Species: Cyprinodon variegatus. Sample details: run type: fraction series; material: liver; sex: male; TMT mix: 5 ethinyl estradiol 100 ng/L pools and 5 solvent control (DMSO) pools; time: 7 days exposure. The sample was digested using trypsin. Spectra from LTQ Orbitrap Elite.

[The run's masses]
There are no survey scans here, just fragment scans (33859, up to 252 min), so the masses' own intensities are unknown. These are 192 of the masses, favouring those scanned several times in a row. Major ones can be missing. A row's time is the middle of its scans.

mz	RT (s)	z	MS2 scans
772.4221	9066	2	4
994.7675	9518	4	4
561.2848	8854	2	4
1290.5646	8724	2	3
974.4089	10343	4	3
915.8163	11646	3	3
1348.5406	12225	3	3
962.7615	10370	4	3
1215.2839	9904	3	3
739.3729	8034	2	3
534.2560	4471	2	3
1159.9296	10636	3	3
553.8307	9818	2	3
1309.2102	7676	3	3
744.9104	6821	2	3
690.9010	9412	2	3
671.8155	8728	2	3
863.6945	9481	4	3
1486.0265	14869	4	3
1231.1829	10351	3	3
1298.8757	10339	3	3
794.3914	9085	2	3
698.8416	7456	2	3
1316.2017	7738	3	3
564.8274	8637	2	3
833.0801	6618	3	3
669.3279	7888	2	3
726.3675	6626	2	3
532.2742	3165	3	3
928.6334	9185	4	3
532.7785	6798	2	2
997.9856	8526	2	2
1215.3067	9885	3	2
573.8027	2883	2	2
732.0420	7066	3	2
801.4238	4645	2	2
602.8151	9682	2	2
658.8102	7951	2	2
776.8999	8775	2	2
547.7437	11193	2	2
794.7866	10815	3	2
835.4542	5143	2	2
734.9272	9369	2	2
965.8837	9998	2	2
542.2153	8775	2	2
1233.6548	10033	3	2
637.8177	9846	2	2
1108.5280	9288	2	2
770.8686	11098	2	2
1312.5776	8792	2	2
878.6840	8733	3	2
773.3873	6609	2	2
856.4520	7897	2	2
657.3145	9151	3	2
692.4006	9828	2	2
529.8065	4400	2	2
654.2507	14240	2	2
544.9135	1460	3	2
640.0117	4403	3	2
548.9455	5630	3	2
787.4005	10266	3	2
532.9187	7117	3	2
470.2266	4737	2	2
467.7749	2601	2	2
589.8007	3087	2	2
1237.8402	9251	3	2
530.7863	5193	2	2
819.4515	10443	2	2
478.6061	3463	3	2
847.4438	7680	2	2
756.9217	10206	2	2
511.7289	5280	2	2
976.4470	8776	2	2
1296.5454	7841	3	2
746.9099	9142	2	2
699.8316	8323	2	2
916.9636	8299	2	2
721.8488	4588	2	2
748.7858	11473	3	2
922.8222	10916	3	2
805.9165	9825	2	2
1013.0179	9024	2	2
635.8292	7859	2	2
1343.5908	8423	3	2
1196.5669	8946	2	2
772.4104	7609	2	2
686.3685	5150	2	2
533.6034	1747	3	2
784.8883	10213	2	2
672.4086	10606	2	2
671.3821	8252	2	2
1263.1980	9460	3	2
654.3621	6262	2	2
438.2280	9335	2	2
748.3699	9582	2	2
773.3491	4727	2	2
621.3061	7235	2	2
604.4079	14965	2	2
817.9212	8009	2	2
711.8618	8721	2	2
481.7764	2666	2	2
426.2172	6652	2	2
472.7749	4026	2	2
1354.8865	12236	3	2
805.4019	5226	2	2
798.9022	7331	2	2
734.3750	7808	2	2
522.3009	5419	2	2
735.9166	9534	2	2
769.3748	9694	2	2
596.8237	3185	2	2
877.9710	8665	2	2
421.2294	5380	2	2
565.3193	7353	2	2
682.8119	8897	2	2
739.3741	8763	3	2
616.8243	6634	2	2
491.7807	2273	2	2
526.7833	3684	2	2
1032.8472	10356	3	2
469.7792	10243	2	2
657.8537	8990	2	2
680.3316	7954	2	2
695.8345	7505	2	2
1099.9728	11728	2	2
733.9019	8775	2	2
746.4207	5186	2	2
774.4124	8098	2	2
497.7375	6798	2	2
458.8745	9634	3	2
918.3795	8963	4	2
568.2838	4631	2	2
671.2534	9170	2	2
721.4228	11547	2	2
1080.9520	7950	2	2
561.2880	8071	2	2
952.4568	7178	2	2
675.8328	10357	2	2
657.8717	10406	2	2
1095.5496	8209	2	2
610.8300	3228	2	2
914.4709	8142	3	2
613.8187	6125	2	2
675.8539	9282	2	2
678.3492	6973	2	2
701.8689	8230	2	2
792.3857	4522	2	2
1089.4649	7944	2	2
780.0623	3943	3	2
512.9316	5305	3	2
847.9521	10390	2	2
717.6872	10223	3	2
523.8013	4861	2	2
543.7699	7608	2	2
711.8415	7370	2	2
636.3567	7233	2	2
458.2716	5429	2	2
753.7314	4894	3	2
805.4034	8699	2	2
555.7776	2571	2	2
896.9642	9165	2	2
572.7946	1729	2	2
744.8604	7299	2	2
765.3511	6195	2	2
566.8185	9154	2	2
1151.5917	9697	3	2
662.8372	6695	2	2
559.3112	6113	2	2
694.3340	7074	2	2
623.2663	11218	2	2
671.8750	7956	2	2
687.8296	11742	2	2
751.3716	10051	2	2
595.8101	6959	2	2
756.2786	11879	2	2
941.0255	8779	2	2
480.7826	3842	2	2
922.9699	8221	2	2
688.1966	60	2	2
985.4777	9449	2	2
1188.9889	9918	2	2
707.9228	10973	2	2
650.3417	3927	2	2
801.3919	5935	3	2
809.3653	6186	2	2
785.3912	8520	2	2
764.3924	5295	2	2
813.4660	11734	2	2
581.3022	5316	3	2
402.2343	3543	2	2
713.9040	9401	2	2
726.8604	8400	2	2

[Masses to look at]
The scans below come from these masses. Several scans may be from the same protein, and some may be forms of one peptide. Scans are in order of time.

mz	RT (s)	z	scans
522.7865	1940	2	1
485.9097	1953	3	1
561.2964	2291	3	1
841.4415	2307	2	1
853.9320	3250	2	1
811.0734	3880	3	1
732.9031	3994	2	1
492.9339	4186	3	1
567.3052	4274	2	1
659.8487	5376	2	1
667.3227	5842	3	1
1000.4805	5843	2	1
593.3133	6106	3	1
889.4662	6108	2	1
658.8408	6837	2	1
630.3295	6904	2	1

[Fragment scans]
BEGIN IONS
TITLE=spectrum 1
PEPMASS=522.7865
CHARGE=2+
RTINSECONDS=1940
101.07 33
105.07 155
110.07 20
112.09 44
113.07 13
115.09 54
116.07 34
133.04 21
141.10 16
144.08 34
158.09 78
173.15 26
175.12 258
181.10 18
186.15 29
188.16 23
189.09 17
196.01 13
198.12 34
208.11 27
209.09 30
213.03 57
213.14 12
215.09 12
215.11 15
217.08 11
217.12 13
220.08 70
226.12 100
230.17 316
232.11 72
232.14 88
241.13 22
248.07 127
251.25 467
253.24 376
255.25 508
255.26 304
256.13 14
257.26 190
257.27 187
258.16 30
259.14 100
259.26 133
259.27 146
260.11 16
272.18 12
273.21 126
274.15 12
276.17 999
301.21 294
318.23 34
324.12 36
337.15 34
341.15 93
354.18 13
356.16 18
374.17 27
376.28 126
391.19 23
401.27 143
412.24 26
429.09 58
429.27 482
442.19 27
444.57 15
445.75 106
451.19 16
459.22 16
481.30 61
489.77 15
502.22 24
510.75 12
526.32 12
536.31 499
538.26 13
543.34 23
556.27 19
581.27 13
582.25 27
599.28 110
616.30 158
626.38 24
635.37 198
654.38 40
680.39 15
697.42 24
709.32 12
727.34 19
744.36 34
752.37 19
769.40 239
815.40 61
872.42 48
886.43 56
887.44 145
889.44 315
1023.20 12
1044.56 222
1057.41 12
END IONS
Call: (tmt)-AQPQDTR
Est. probability: 0.99
From: Splicing factor 3b, subunit 2 (A0A3Q2DP68)
Labelled peaks:
276.17 y(2)
429.27 b(2)
230.17 cleaved tag
301.21 b(1)
175.12 y(1)
769.40 b(5)
1044.56 precursor
616.30 y(5)
401.27 a(2)
273.21 a(1)
599.28 y(5)-NH3
259.14 y(2)-NH3
341.15 internal-PQD
158.09 y(1)-NH3
112.09 imm R-NH3
654.38 b(4)
744.36 y(6)
101.07 imm Q
258.16 y(2)-H2O
442.19 internal-PQDT
374.17 y(3)-NH3
412.24 b(2)-NH3
502.22 y(4)-NH3
626.38 a(4)
391.19 y(3)
727.34 y(6)-NH3
752.37 b(5)-NH3
354.18 internal-QPQ
526.32 b(3)

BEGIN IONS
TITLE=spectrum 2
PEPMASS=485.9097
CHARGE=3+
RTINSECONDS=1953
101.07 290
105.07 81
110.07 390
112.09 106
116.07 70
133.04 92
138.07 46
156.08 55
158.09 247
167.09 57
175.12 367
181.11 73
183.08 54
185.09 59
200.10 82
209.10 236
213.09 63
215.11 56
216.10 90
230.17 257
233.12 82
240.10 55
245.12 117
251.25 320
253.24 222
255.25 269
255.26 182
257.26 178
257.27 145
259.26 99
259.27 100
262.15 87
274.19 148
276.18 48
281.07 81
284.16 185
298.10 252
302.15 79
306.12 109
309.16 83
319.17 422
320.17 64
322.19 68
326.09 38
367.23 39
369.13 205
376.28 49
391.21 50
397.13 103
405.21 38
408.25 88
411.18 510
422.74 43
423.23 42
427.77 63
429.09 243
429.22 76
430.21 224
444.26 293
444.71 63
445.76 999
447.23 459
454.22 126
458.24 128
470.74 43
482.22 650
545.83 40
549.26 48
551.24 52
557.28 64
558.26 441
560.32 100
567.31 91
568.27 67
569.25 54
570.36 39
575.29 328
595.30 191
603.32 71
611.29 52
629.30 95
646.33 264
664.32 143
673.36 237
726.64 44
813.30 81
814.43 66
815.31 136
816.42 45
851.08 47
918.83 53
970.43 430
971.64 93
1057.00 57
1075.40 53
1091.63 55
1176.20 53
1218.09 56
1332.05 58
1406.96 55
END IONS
Call: IC(cam)HALSQAQQGSR
Est. probability: 0.99
From: DnaJ homolog subfamily C member 3 (A0A3Q2DER9)
Labelled peaks:
482.22 b(4)
411.18 b(3)
447.23 y(4)
558.26 y(5)-NH3
319.17 y(3)
110.07 imm H
175.12 y(1)
575.29 y(5)
101.07 imm Q
646.33 y(6)
158.09 y(1)-NH3
430.21 y(4)-NH3
369.13 internal-C(cam)HA
595.30 b(5)
664.32 b(6)-H2O
454.22 a(4)
245.12 y(2)-NH3
112.09 imm R-NH3
629.30 y(6)-NH3
133.04 imm C(cam)
567.31 a(5)
262.15 y(2)
302.15 y(3)-NH3
429.22 y(4)-H2O
322.19 internal-HAL
557.28 y(5)-H2O
215.11 y(4)-H2O++

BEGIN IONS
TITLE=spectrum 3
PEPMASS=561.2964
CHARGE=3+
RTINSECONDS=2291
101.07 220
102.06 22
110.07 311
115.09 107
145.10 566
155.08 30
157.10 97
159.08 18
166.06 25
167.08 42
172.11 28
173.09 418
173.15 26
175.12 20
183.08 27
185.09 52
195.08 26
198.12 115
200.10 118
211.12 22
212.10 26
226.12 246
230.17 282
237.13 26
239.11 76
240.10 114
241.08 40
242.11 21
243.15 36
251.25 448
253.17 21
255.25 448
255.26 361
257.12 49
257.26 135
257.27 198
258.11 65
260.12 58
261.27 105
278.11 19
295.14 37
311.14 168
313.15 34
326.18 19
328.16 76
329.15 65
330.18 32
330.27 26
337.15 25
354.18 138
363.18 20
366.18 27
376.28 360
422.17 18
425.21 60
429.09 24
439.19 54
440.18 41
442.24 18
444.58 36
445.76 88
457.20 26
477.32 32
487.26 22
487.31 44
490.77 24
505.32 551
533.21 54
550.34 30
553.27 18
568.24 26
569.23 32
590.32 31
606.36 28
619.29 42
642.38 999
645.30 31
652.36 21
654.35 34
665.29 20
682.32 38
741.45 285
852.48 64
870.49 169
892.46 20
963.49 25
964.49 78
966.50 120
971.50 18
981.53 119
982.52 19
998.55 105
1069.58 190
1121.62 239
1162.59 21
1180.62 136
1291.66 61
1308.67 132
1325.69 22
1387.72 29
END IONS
Call: TASPQQAQEVHEK(tmt)
Est. probability: 0.99
From: Triosephosphate isomerase (A0A3Q2DJX4)
Labelled peaks:
642.38 y(3)
145.10 a(2)
505.32 y(2)
173.09 b(2)
376.28 y(1)
110.07 imm H
741.45 y(4)
230.17 cleaved tag
226.12 internal-PQ
101.07 imm Q
1069.58 y(7)
870.49 y(5)
311.14 internal-AQE-H2O
354.18 internal-PQQ
1180.62 y(8)-NH3
1308.67 y(9)-NH3
981.53 y(6)-NH3
200.10 internal-QA
198.12 internal-PQ-CO
240.10 internal-QE-H2O
998.55 y(6)
157.10 internal-SP-CO
328.16 internal-QQA
258.11 internal-QE
329.15 internal-AQE
852.48 y(5)-H2O
425.21 internal-PQQA
260.12 b(3)
185.09 internal-SP
257.12 internal-QQ
487.31 y(2)-H2O
167.08 internal-SP-H2O
682.32 internal-PQQAQE
295.14 internal-SPQ-H2O
313.15 internal-SPQ
654.35 y(9)-H2O++
590.32 y(8)-H2O++
155.08 b(2)-H2O
172.11 internal-QA-CO
366.18 internal-EVH
237.13 internal-VH
457.20 internal-QAQE
490.77 y(6)-H2O++
1325.69 y(9)
102.06 imm E
253.17 y(2)++
242.11 b(3)-H2O
159.08 internal-AS
553.27 internal-PQQAQ

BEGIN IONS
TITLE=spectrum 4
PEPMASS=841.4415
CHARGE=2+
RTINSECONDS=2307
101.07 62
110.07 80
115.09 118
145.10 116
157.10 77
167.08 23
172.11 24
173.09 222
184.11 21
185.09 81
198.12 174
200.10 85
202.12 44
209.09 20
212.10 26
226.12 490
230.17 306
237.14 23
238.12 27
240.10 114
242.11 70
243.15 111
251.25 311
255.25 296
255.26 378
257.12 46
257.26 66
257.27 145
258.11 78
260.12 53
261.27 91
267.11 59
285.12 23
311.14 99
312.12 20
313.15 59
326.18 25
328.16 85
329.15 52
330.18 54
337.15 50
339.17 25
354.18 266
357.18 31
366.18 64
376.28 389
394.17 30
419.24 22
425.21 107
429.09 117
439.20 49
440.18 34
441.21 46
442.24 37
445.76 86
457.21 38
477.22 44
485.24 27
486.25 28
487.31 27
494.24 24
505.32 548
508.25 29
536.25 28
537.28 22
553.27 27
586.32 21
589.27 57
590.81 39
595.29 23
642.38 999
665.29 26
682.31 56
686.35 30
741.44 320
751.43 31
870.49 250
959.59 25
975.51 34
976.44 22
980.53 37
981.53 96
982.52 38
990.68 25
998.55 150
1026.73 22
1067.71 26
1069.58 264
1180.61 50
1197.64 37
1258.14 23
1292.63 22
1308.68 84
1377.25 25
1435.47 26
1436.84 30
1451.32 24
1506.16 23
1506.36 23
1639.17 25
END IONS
The same neutral mass as scan 3, in a different charge state and at about the same time. The peaks in common include scan 3's b(3), y(1), y(2), y(3), y(4), y(5), y(6) and y(7).
Call: TASPQQAQEVHEK(tmt)
Est. probability: 0.99
From: Triosephosphate isomerase (A0A3Q2DJX4)
Labelled peaks:
642.38 y(3)
505.32 y(2)
226.12 internal-PQ
376.28 y(1)
741.44 y(4)
230.17 cleaved tag
354.18 internal-PQQ
1069.58 y(7)
870.49 y(5)
173.09 b(2)
198.12 internal-PQ-CO
998.55 y(6)
145.10 a(2)
240.10 internal-QE-H2O
425.21 internal-PQQA
311.14 internal-AQE-H2O
981.53 y(6)-NH3
200.10 internal-QA
328.16 internal-QQA
1308.68 y(9)-NH3
185.09 internal-SP
110.07 imm H
258.11 internal-QE
157.10 internal-SP-CO
242.11 b(3)-H2O
366.18 internal-EVH
101.07 imm Q
313.15 internal-SPQ
267.11 internal-HE
682.31 internal-PQQAQE
260.12 b(3)
329.15 internal-AQE
1180.61 y(8)-NH3
257.12 internal-QQ
441.21 internal-SPQQ
590.81 y(8)-NH3++
457.21 internal-QAQE
980.53 y(6)-H2O
1197.64 y(8)
357.18 b(4)
485.24 b(5)
553.27 internal-PQQAQ
487.31 y(2)-H2O
339.17 b(4)-H2O
494.24 internal-QEVH
172.11 internal-QA-CO
237.14 internal-VH
167.08 internal-SP-H2O
595.29 b(6)-H2O

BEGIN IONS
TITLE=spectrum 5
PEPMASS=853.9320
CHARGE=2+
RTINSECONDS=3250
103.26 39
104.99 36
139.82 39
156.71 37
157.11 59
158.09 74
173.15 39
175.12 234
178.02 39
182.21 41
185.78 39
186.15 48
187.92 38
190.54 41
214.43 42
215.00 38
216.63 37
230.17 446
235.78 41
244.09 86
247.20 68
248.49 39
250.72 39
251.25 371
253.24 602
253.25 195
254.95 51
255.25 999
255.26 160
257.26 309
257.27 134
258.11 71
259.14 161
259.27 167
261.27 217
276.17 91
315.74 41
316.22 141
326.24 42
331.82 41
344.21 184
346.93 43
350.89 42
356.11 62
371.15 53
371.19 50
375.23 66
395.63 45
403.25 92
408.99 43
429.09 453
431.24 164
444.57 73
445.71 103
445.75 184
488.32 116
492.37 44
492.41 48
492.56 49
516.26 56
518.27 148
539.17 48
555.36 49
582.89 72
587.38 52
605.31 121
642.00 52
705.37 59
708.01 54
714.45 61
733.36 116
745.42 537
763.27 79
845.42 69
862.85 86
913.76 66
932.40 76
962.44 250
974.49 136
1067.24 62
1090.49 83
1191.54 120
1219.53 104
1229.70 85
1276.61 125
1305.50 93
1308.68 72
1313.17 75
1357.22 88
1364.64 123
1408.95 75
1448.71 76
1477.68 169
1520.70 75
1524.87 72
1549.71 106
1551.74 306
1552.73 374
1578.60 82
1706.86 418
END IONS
Call: (tmt)-NSSSQGGDQELVTR
Est. probability: 0.99
From: Eukaryotic translation elongation factor 1 delta a (guanine nucleotide exchange protein) (A0A3Q2C7E1)
Labelled peaks:
745.42 y(6)
230.17 cleaved tag
962.44 b(8)
175.12 y(1)
344.21 b(1)
431.24 b(2)
259.14 y(2)-NH3
518.27 b(3)
316.22 a(1)
974.49 y(9)
1276.61 y(12)
605.31 b(4)
1191.54 a(10)
733.36 b(5)
488.32 y(4)
1219.53 b(10)
403.25 a(2)
276.17 y(2)
1090.49 b(9)
158.09 y(1)-NH3
845.42 precursor-NH3++
375.23 y(3)
157.11 y(1)-H2O
705.37 a(5)
371.19 internal-QEL

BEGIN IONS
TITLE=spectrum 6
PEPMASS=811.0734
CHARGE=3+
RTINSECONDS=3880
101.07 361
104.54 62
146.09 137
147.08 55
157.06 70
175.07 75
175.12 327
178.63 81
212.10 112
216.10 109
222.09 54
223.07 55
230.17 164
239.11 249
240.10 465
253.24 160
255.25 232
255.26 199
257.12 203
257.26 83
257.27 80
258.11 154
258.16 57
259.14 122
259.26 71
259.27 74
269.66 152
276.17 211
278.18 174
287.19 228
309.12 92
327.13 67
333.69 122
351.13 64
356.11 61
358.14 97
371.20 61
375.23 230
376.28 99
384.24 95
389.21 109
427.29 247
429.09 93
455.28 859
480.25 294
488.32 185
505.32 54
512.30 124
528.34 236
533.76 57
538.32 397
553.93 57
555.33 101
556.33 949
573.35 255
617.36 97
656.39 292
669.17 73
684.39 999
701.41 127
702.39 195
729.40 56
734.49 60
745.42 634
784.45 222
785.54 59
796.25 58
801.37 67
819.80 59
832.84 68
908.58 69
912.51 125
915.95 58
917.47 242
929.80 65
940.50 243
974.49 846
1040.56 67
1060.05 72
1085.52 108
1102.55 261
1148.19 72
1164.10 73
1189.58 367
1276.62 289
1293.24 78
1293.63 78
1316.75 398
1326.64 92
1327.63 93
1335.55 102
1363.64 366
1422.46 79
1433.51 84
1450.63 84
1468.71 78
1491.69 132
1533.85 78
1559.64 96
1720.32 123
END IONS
Call: (tmt)-GPATQQQQSSSQGGDQELVTR
Est. probability: 0.99
From: a variant or close relative of Eukaryotic translation elongation factor 1 delta a (guanine nucleotide exchange protein) (A0A3Q2C7E1)
Labelled peaks:
684.39 b(5)
556.33 b(4)
455.28 b(3)
974.49 y(9)
745.42 y(6)
240.10 internal-QE-H2O
538.32 b(4)-H2O
1189.58 y(11)
1363.64 y(13)
101.07 imm Q
175.12 y(1)
656.39 a(5)
1276.62 y(12)
1102.55 y(10)
427.29 a(3)
940.50 b(7)
917.47 y(8)
528.34 a(4)
375.23 y(3)
287.19 b(1)
276.17 y(2)
257.12 internal-QQ
488.32 y(4)
230.17 cleaved tag
258.11 internal-QE
1491.69 y(14)
912.51 a(7)
259.14 y(2)-NH3
216.10 internal-QS
1085.52 y(10)-NH3
358.14 internal-QGGD
617.36 y(5)
384.24 b(2)
175.07 internal-SS
157.06 internal-SS-H2O
371.20 internal-QEL
258.16 y(2)-H2O
147.08 internal-SS-CO

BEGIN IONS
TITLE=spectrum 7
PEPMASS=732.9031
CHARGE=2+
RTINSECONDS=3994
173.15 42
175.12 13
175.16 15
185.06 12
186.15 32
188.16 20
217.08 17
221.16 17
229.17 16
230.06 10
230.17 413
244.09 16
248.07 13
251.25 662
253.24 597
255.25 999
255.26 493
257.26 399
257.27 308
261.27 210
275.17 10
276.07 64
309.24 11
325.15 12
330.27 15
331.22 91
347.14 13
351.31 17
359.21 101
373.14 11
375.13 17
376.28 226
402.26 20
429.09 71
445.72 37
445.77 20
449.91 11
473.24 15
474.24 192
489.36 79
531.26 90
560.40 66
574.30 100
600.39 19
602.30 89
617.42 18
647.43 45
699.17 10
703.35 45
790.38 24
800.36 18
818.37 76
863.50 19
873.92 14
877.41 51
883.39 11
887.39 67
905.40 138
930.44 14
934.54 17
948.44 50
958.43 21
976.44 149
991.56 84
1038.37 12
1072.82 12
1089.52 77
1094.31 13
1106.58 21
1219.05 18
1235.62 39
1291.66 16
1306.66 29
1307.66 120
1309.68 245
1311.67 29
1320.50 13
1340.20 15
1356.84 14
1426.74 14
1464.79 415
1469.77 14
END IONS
Call: (tmt)-ENEESSAIK(tmt)
Est. probability: 0.99
From: DnaJ heat shock protein family (Hsp40) member C13 (A0A3Q2DYN5)
Labelled peaks:
1464.79 precursor
230.17 cleaved tag
376.28 y(1)
976.44 b(7)
905.40 b(6)
359.21 b(1)
574.30 a(3)
331.22 a(1)
602.30 b(3)
489.36 y(2)
1089.52 b(8)
818.37 b(5)
887.39 b(6)-H2O
560.40 y(3)
877.41 a(6)
948.44 a(7)
647.43 y(4)
790.38 a(5)
1106.58 y(8)
958.43 b(7)-H2O
863.50 y(6)
800.36 b(5)-H2O

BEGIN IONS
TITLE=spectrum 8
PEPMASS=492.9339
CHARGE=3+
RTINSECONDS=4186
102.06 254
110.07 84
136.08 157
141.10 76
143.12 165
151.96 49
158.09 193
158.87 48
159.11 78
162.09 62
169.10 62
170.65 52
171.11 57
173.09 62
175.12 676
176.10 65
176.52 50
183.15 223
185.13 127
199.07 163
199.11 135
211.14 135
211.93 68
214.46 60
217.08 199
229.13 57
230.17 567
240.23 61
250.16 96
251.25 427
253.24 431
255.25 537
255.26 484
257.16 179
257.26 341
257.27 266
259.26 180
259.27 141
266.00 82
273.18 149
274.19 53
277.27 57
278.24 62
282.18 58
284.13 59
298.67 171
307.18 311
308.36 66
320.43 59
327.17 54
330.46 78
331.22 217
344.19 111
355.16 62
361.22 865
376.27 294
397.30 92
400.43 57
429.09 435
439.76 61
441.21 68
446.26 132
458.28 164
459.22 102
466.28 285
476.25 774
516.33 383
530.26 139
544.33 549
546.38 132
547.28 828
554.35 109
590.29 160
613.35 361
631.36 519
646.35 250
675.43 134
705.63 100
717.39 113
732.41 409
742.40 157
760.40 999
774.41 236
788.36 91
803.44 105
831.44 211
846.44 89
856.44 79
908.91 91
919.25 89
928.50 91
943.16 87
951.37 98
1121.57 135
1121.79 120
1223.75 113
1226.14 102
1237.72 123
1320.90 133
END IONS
Call: (tmt)-TNVSEAVAN(deam)SVR
Est. probability: 0.99
From: Triosephosphate isomerase (A0A3Q2DJX4)
Labelled peaks:
760.40 b(5)
361.22 y(3)
547.28 y(5)
476.25 y(4)
175.12 y(1)
230.17 cleaved tag
544.33 b(3)
631.36 b(4)
732.41 a(5)
516.33 a(3)
613.35 b(4)-H2O
102.06 imm E
646.35 y(6)
331.22 b(1)
831.44 b(6)
217.08 internal-SE
158.09 y(1)-NH3
257.16 y(2)-NH3
143.12 internal-AV-CO
199.07 internal-SE-H2O
742.40 b(5)-H2O
530.26 y(5)-NH3
717.39 y(7)
344.19 y(3)-NH3
803.44 a(6)
459.22 y(4)-NH3
846.44 y(8)
171.11 internal-AV
274.19 y(2)

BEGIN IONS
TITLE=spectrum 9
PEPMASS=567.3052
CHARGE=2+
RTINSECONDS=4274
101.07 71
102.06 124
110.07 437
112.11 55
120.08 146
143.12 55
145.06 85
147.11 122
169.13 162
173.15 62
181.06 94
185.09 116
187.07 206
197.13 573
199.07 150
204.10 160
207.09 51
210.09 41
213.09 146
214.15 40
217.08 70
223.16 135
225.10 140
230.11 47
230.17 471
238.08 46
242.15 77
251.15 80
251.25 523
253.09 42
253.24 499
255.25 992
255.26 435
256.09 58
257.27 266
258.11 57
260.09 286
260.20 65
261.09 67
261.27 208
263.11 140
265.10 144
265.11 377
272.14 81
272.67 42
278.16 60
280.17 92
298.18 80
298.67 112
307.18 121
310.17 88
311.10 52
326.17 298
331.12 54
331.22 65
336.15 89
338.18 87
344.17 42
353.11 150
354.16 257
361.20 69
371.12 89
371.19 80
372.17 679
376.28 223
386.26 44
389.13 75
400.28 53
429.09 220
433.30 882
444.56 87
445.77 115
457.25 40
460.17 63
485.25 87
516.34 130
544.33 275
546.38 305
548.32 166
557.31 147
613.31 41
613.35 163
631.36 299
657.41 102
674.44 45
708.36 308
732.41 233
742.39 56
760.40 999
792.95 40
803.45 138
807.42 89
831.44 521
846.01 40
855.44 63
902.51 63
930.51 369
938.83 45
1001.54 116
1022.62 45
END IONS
Relative to scan 8, this peptide measures about 343.18 Da lighter. The peaks in common include that scan's b(1), b(3), b(4), b(5) and b(6). Shifted by that mass: that scan's y(5) to 204.10 (y(2) here).
Call: (tmt)-TNVSEAVAN
Est. probability: 0.99
From: Triosephosphate isomerase (A0A3Q2DJX4)
Labelled peaks:
760.40 b(5)
831.44 b(6)
230.17 cleaved tag
930.51 b(7)
631.36 b(4)
544.33 b(3)
732.41 a(5)
187.07 y(2)-NH3
613.35 b(4)-H2O
204.10 y(2)
803.45 a(6)
516.34 a(3)
102.06 imm E
1001.54 b(8)
331.22 b(1)
902.51 a(7)
742.39 b(5)-H2O

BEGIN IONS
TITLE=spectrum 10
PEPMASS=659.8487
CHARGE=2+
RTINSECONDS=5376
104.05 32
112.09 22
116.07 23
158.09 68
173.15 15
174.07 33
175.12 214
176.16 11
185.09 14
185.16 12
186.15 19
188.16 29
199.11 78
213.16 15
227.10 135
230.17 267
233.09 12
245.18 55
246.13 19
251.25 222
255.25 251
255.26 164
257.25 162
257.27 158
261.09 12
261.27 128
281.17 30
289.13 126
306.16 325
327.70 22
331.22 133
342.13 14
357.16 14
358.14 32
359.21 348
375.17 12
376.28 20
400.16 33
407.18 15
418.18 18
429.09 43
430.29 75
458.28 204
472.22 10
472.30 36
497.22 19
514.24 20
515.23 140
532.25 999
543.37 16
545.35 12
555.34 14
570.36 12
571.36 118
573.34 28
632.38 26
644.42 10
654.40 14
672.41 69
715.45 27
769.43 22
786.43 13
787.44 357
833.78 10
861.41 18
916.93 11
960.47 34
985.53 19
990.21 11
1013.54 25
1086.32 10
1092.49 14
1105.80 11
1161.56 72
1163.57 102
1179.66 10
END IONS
Call: (tmt)-EVLTDPEMR
Est. probability: 0.99
From: DnaJ homolog subfamily C member 3 (A0A3Q2DER9)
Labelled peaks:
532.25 y(4)
787.44 b(5)
359.21 b(1)
306.16 y(2)
230.17 cleaved tag
175.12 y(1)
458.28 b(2)
515.23 y(4)-NH3
227.10 internal-PE
331.22 a(1)
289.13 y(2)-NH3
571.36 b(3)
199.11 internal-PE-CO
430.29 a(2)
672.41 b(4)
158.09 y(1)-NH3
358.14 internal-PEM
104.05 imm M
1013.54 b(7)
112.09 imm R-NH3
769.43 b(5)-H2O
514.24 y(4)-H2O
861.41 y(7)
418.18 y(3)-NH3
543.37 a(3)
213.16 internal-VL
342.13 internal-DPE
654.40 b(4)-H2O
185.16 internal-VL-CO
261.09 internal-EM
233.09 internal-EM-CO
644.42 a(4)

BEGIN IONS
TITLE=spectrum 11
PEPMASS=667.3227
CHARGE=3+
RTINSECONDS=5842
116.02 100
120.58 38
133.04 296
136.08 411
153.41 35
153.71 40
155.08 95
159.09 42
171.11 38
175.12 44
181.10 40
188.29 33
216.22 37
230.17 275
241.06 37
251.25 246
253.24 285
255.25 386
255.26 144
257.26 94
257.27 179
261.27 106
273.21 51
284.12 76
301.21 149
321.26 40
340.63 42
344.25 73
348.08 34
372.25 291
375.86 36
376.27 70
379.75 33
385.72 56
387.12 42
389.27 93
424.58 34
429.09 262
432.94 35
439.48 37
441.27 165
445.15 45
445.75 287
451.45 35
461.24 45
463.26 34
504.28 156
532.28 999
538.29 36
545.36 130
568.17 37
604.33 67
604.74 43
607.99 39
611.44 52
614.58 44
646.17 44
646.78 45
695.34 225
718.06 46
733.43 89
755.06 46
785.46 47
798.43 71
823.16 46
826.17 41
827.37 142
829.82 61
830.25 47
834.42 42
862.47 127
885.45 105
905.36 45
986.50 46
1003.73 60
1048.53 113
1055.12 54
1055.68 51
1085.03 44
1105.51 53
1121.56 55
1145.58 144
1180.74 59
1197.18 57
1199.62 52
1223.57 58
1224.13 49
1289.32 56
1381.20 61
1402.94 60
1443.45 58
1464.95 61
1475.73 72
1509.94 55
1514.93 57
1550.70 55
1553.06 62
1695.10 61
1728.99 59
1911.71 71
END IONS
Call: (tmt)-AAC(cam)YC(cam)PGEEK(tmt)DEL
Est. probability: 0.99
From: Group XIIB secretory phospholipase A2-like protein (A0A3Q2CL93)
Labelled peaks:
532.28 b(3)
136.08 imm Y
133.04 imm C(cam)
372.25 b(2)
230.17 cleaved tag
695.34 b(4)
504.28 a(3)
301.21 b(1)
1145.58 y(8)
862.47 y(5)
1048.53 y(7)
885.45 internal-PGEEK(tmt)D
733.43 y(4)
284.12 internal-PGE
344.25 a(2)
273.21 a(1)

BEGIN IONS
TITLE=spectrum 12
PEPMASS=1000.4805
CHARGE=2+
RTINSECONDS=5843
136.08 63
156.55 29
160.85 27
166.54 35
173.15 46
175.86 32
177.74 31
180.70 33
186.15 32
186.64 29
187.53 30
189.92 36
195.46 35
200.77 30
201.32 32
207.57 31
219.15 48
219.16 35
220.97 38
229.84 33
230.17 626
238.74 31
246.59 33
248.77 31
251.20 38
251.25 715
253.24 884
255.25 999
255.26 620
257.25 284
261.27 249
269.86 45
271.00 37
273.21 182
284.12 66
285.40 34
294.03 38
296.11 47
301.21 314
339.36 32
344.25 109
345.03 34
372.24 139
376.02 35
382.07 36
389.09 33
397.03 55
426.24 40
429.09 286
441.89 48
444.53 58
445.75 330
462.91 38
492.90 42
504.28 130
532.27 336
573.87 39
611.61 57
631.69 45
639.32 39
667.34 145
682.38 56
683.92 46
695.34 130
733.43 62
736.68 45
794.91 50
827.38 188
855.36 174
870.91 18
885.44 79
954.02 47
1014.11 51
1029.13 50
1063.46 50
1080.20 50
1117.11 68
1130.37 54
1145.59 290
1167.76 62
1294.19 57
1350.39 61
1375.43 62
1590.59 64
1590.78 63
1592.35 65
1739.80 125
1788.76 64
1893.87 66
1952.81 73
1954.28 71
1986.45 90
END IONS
Same neutral mass as scan 11, in a different charge state and at about the same time. The peaks in common include that scan's b(1), b(2), b(3), b(4), y(4) and y(8).
Call: (tmt)-AAC(cam)YC(cam)PGEEK(tmt)DEL
Est. probability: 0.99
From: Group XIIB secretory phospholipase A2-like protein (A0A3Q2CL93)
Labelled peaks:
230.17 cleaved tag
532.27 b(3)
301.21 b(1)
1145.59 y(8)
827.38 a(5)
273.21 a(1)
855.36 b(5)
667.34 a(4)
372.24 b(2)
695.34 b(4)
504.28 a(3)
1739.80 b(11)
344.25 a(2)
136.08 imm Y
733.43 y(4)

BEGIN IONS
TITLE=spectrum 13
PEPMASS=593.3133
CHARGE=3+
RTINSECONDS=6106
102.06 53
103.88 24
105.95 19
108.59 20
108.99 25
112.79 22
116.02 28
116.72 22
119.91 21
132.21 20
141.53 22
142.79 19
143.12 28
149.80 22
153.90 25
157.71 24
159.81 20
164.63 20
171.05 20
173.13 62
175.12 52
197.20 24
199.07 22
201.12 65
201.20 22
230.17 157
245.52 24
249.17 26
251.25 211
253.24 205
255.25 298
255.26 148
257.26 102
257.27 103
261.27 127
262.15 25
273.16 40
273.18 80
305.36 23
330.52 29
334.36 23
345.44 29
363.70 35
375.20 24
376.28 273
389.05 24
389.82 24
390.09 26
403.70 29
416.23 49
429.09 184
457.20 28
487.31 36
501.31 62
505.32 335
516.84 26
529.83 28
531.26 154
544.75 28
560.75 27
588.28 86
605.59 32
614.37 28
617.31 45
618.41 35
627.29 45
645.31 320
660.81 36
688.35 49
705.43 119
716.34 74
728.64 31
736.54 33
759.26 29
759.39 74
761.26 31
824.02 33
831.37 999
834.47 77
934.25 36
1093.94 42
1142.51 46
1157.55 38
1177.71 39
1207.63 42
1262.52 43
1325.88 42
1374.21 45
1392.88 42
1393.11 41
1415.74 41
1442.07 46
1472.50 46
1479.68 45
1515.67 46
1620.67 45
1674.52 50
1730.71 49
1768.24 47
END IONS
Call: (tmt)-GEDGGADIESLEK(tmt)
Est. probability: 0.99
From: Signal recognition particle receptor subunit beta (A0A3Q2CDM0)
Labelled peaks:
831.37 b(7)
505.32 y(2)
645.31 b(5)
376.28 y(1)
230.17 cleaved tag
531.26 b(3)
705.43 y(4)
588.28 b(4)
834.47 y(5)
716.34 b(6)
102.06 imm E
416.23 b(2)
688.35 a(6)
1142.51 b(10)-H2O
617.31 a(5)
627.29 b(5)-H2O
487.31 y(2)-H2O
618.41 y(3)

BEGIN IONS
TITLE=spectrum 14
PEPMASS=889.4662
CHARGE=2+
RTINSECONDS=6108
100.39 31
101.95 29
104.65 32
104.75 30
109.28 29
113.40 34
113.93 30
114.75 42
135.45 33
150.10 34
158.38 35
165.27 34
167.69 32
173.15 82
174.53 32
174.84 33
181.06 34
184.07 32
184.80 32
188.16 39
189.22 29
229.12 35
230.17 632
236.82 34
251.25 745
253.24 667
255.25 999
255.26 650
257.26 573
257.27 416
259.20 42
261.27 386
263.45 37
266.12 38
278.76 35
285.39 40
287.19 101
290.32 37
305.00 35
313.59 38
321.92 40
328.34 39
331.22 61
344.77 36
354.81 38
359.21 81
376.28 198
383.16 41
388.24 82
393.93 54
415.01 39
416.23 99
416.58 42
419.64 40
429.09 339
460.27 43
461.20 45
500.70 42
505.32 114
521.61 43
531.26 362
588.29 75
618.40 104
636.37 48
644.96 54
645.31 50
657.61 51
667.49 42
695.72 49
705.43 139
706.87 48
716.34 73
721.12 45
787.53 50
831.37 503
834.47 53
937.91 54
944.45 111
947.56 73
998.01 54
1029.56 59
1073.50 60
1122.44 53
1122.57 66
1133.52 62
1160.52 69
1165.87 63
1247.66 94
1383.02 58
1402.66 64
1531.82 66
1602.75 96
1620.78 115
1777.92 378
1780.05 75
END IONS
Same neutral mass as scan 13, in a different charge state and at about the same time. Recurring here: scan 13's b(5), b(6), b(7), y(1), y(2), y(3), y(4) and y(5).
Call: (tmt)-GEDGGADIESLEK(tmt)
Est. probability: 0.99
From: Signal recognition particle receptor subunit beta (A0A3Q2CDM0)
Labelled peaks:
230.17 cleaved tag
831.37 b(7)
1777.92 precursor
531.26 b(3)
376.28 y(1)
705.43 y(4)
505.32 y(2)
944.45 b(8)
618.40 y(3)
287.19 b(1)
416.23 b(2)
1247.66 y(10)
388.24 a(2)
588.29 b(4)
947.56 y(6)
716.34 b(6)
1160.52 b(10)
1402.66 b(12)
1073.50 b(9)
834.47 y(5)
645.31 b(5)
259.20 a(1)

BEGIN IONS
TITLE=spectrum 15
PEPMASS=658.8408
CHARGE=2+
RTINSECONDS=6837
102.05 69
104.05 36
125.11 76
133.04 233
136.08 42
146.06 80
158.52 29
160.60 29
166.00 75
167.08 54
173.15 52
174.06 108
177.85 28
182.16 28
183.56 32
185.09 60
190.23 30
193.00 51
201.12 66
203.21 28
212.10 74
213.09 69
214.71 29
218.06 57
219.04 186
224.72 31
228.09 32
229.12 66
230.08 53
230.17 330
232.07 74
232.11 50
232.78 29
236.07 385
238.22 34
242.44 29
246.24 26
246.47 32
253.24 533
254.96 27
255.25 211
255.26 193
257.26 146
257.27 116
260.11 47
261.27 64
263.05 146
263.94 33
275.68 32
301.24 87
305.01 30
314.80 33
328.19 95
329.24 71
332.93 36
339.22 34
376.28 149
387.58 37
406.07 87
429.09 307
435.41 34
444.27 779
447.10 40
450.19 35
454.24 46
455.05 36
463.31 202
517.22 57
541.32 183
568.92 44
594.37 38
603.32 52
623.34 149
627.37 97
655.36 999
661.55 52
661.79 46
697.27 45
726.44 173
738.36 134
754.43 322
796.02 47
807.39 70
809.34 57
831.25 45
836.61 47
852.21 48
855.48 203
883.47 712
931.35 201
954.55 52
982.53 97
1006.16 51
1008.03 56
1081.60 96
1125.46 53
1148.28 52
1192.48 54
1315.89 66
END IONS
Call: (tmt)-VDPNVEVVC(cam)G
Est. probability: 0.99
From: Triosephosphate isomerase (A0A3Q2DJX4)
Labelled peaks:
655.36 b(4)
444.27 b(2)
883.47 b(6)
236.07 y(2)
230.17 cleaved tag
754.43 b(5)
133.04 imm C(cam)
855.48 a(6)
541.32 b(3)
726.44 a(5)
982.53 b(7)
627.37 a(4)
1081.60 b(8)
328.19 internal-VEV
301.24 a(1)
329.24 b(1)
102.05 imm E
218.06 y(2)-H2O
954.55 a(7)

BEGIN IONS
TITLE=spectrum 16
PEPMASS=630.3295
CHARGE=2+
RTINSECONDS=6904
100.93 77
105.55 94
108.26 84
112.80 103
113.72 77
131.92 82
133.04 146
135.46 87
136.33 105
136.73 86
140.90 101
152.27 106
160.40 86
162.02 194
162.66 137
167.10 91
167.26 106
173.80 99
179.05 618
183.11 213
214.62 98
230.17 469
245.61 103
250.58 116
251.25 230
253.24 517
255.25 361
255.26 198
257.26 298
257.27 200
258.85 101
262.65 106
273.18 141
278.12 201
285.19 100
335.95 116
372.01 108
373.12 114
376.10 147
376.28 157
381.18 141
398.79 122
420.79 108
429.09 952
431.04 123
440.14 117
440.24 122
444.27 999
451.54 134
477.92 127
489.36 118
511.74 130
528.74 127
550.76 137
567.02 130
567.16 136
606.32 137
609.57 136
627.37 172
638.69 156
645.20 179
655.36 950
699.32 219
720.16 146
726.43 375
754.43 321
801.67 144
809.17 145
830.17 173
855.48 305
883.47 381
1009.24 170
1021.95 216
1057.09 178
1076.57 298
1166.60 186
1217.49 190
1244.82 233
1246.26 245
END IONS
Against scan 15, the neutral mass is about 57.02 Da lighter. Shared peaks include scan 15's b(2), b(4), b(5) and b(6). Moved by the same mass: scan 15's y(2) to 179.05 (y(1) here).
Call: (tmt)-VDPNVEVVC(cam)
Est. probability: 0.99
From: Triosephosphate isomerase (A0A3Q2DJX4)
Labelled peaks:
444.27 b(2)
655.36 b(4)
179.05 y(1)
230.17 cleaved tag
883.47 b(6)
726.43 a(5)
754.43 b(5)
855.48 a(6)
278.12 y(2)
627.37 a(4)
133.04 imm C(cam)

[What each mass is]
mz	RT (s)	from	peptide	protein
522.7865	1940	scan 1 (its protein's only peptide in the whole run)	(tmt)-AQPQDTR	Splicing factor 3b, subunit 2 (A0A3Q2DP68) (rests on one peptide)
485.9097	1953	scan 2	IC(cam)HALSQAQQGSR	DnaJ homolog subfamily C member 3 (A0A3Q2DER9)
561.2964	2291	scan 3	TASPQQAQEVHEK(tmt)	Triosephosphate isomerase (A0A3Q2DJX4)
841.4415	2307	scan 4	TASPQQAQEVHEK(tmt)	Triosephosphate isomerase (A0A3Q2DJX4)
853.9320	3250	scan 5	(tmt)-NSSSQGGDQELVTR	Eukaryotic translation elongation factor 1 delta a (guanine nucleotide exchange protein) (A0A3Q2C7E1)
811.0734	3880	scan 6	(tmt)-GPATQQQQSSSQGGDQELVTR	a variant or close relative of Eukaryotic translation elongation factor 1 delta a (guanine nucleotide exchange protein) (A0A3Q2C7E1)
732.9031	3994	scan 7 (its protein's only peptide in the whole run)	(tmt)-ENEESSAIK(tmt)	DnaJ heat shock protein family (Hsp40) member C13 (A0A3Q2DYN5) (rests on one peptide)
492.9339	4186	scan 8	(tmt)-TNVSEAVAN(deam)SVR	Triosephosphate isomerase (A0A3Q2DJX4)
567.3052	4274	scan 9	(tmt)-TNVSEAVAN	Triosephosphate isomerase (A0A3Q2DJX4)
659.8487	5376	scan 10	(tmt)-EVLTDPEMR	DnaJ homolog subfamily C member 3 (A0A3Q2DER9)
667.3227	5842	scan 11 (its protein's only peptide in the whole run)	(tmt)-AAC(cam)YC(cam)PGEEK(tmt)DEL	Group XIIB secretory phospholipase A2-like protein (A0A3Q2CL93) (rests on one peptide)
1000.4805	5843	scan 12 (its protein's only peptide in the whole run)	(tmt)-AAC(cam)YC(cam)PGEEK(tmt)DEL	Group XIIB secretory phospholipase A2-like protein (A0A3Q2CL93) (rests on one peptide)
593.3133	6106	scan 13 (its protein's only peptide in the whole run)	(tmt)-GEDGGADIESLEK(tmt)	Signal recognition particle receptor subunit beta (A0A3Q2CDM0) (rests on one peptide)
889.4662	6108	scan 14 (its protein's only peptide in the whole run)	(tmt)-GEDGGADIESLEK(tmt)	Signal recognition particle receptor subunit beta (A0A3Q2CDM0) (rests on one peptide)
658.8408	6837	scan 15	(tmt)-VDPNVEVVC(cam)G	Triosephosphate isomerase (A0A3Q2DJX4)
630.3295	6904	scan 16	(tmt)-VDPNVEVVC(cam)	Triosephosphate isomerase (A0A3Q2DJX4)

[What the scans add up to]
- Scans 2 and 10: 2 peptides of DnaJ homolog subfamily C member 3 (A0A3Q2DER9). These scans cover residues 272-284 and 407-415 of its 462 residues.
- Scans 3, 4, 8, 9, 15 and 16: 5 peptides of Triosephosphate isomerase (A0A3Q2DJX4). These scans cover residues 32-41, 174-186 and 193-204 of its 247 residues.
- Scans 5 and 6: 2 peptides of Eukaryotic translation elongation factor 1 delta a (guanine nucleotide exchange protein) (A0A3Q2C7E1) or of its close relatives.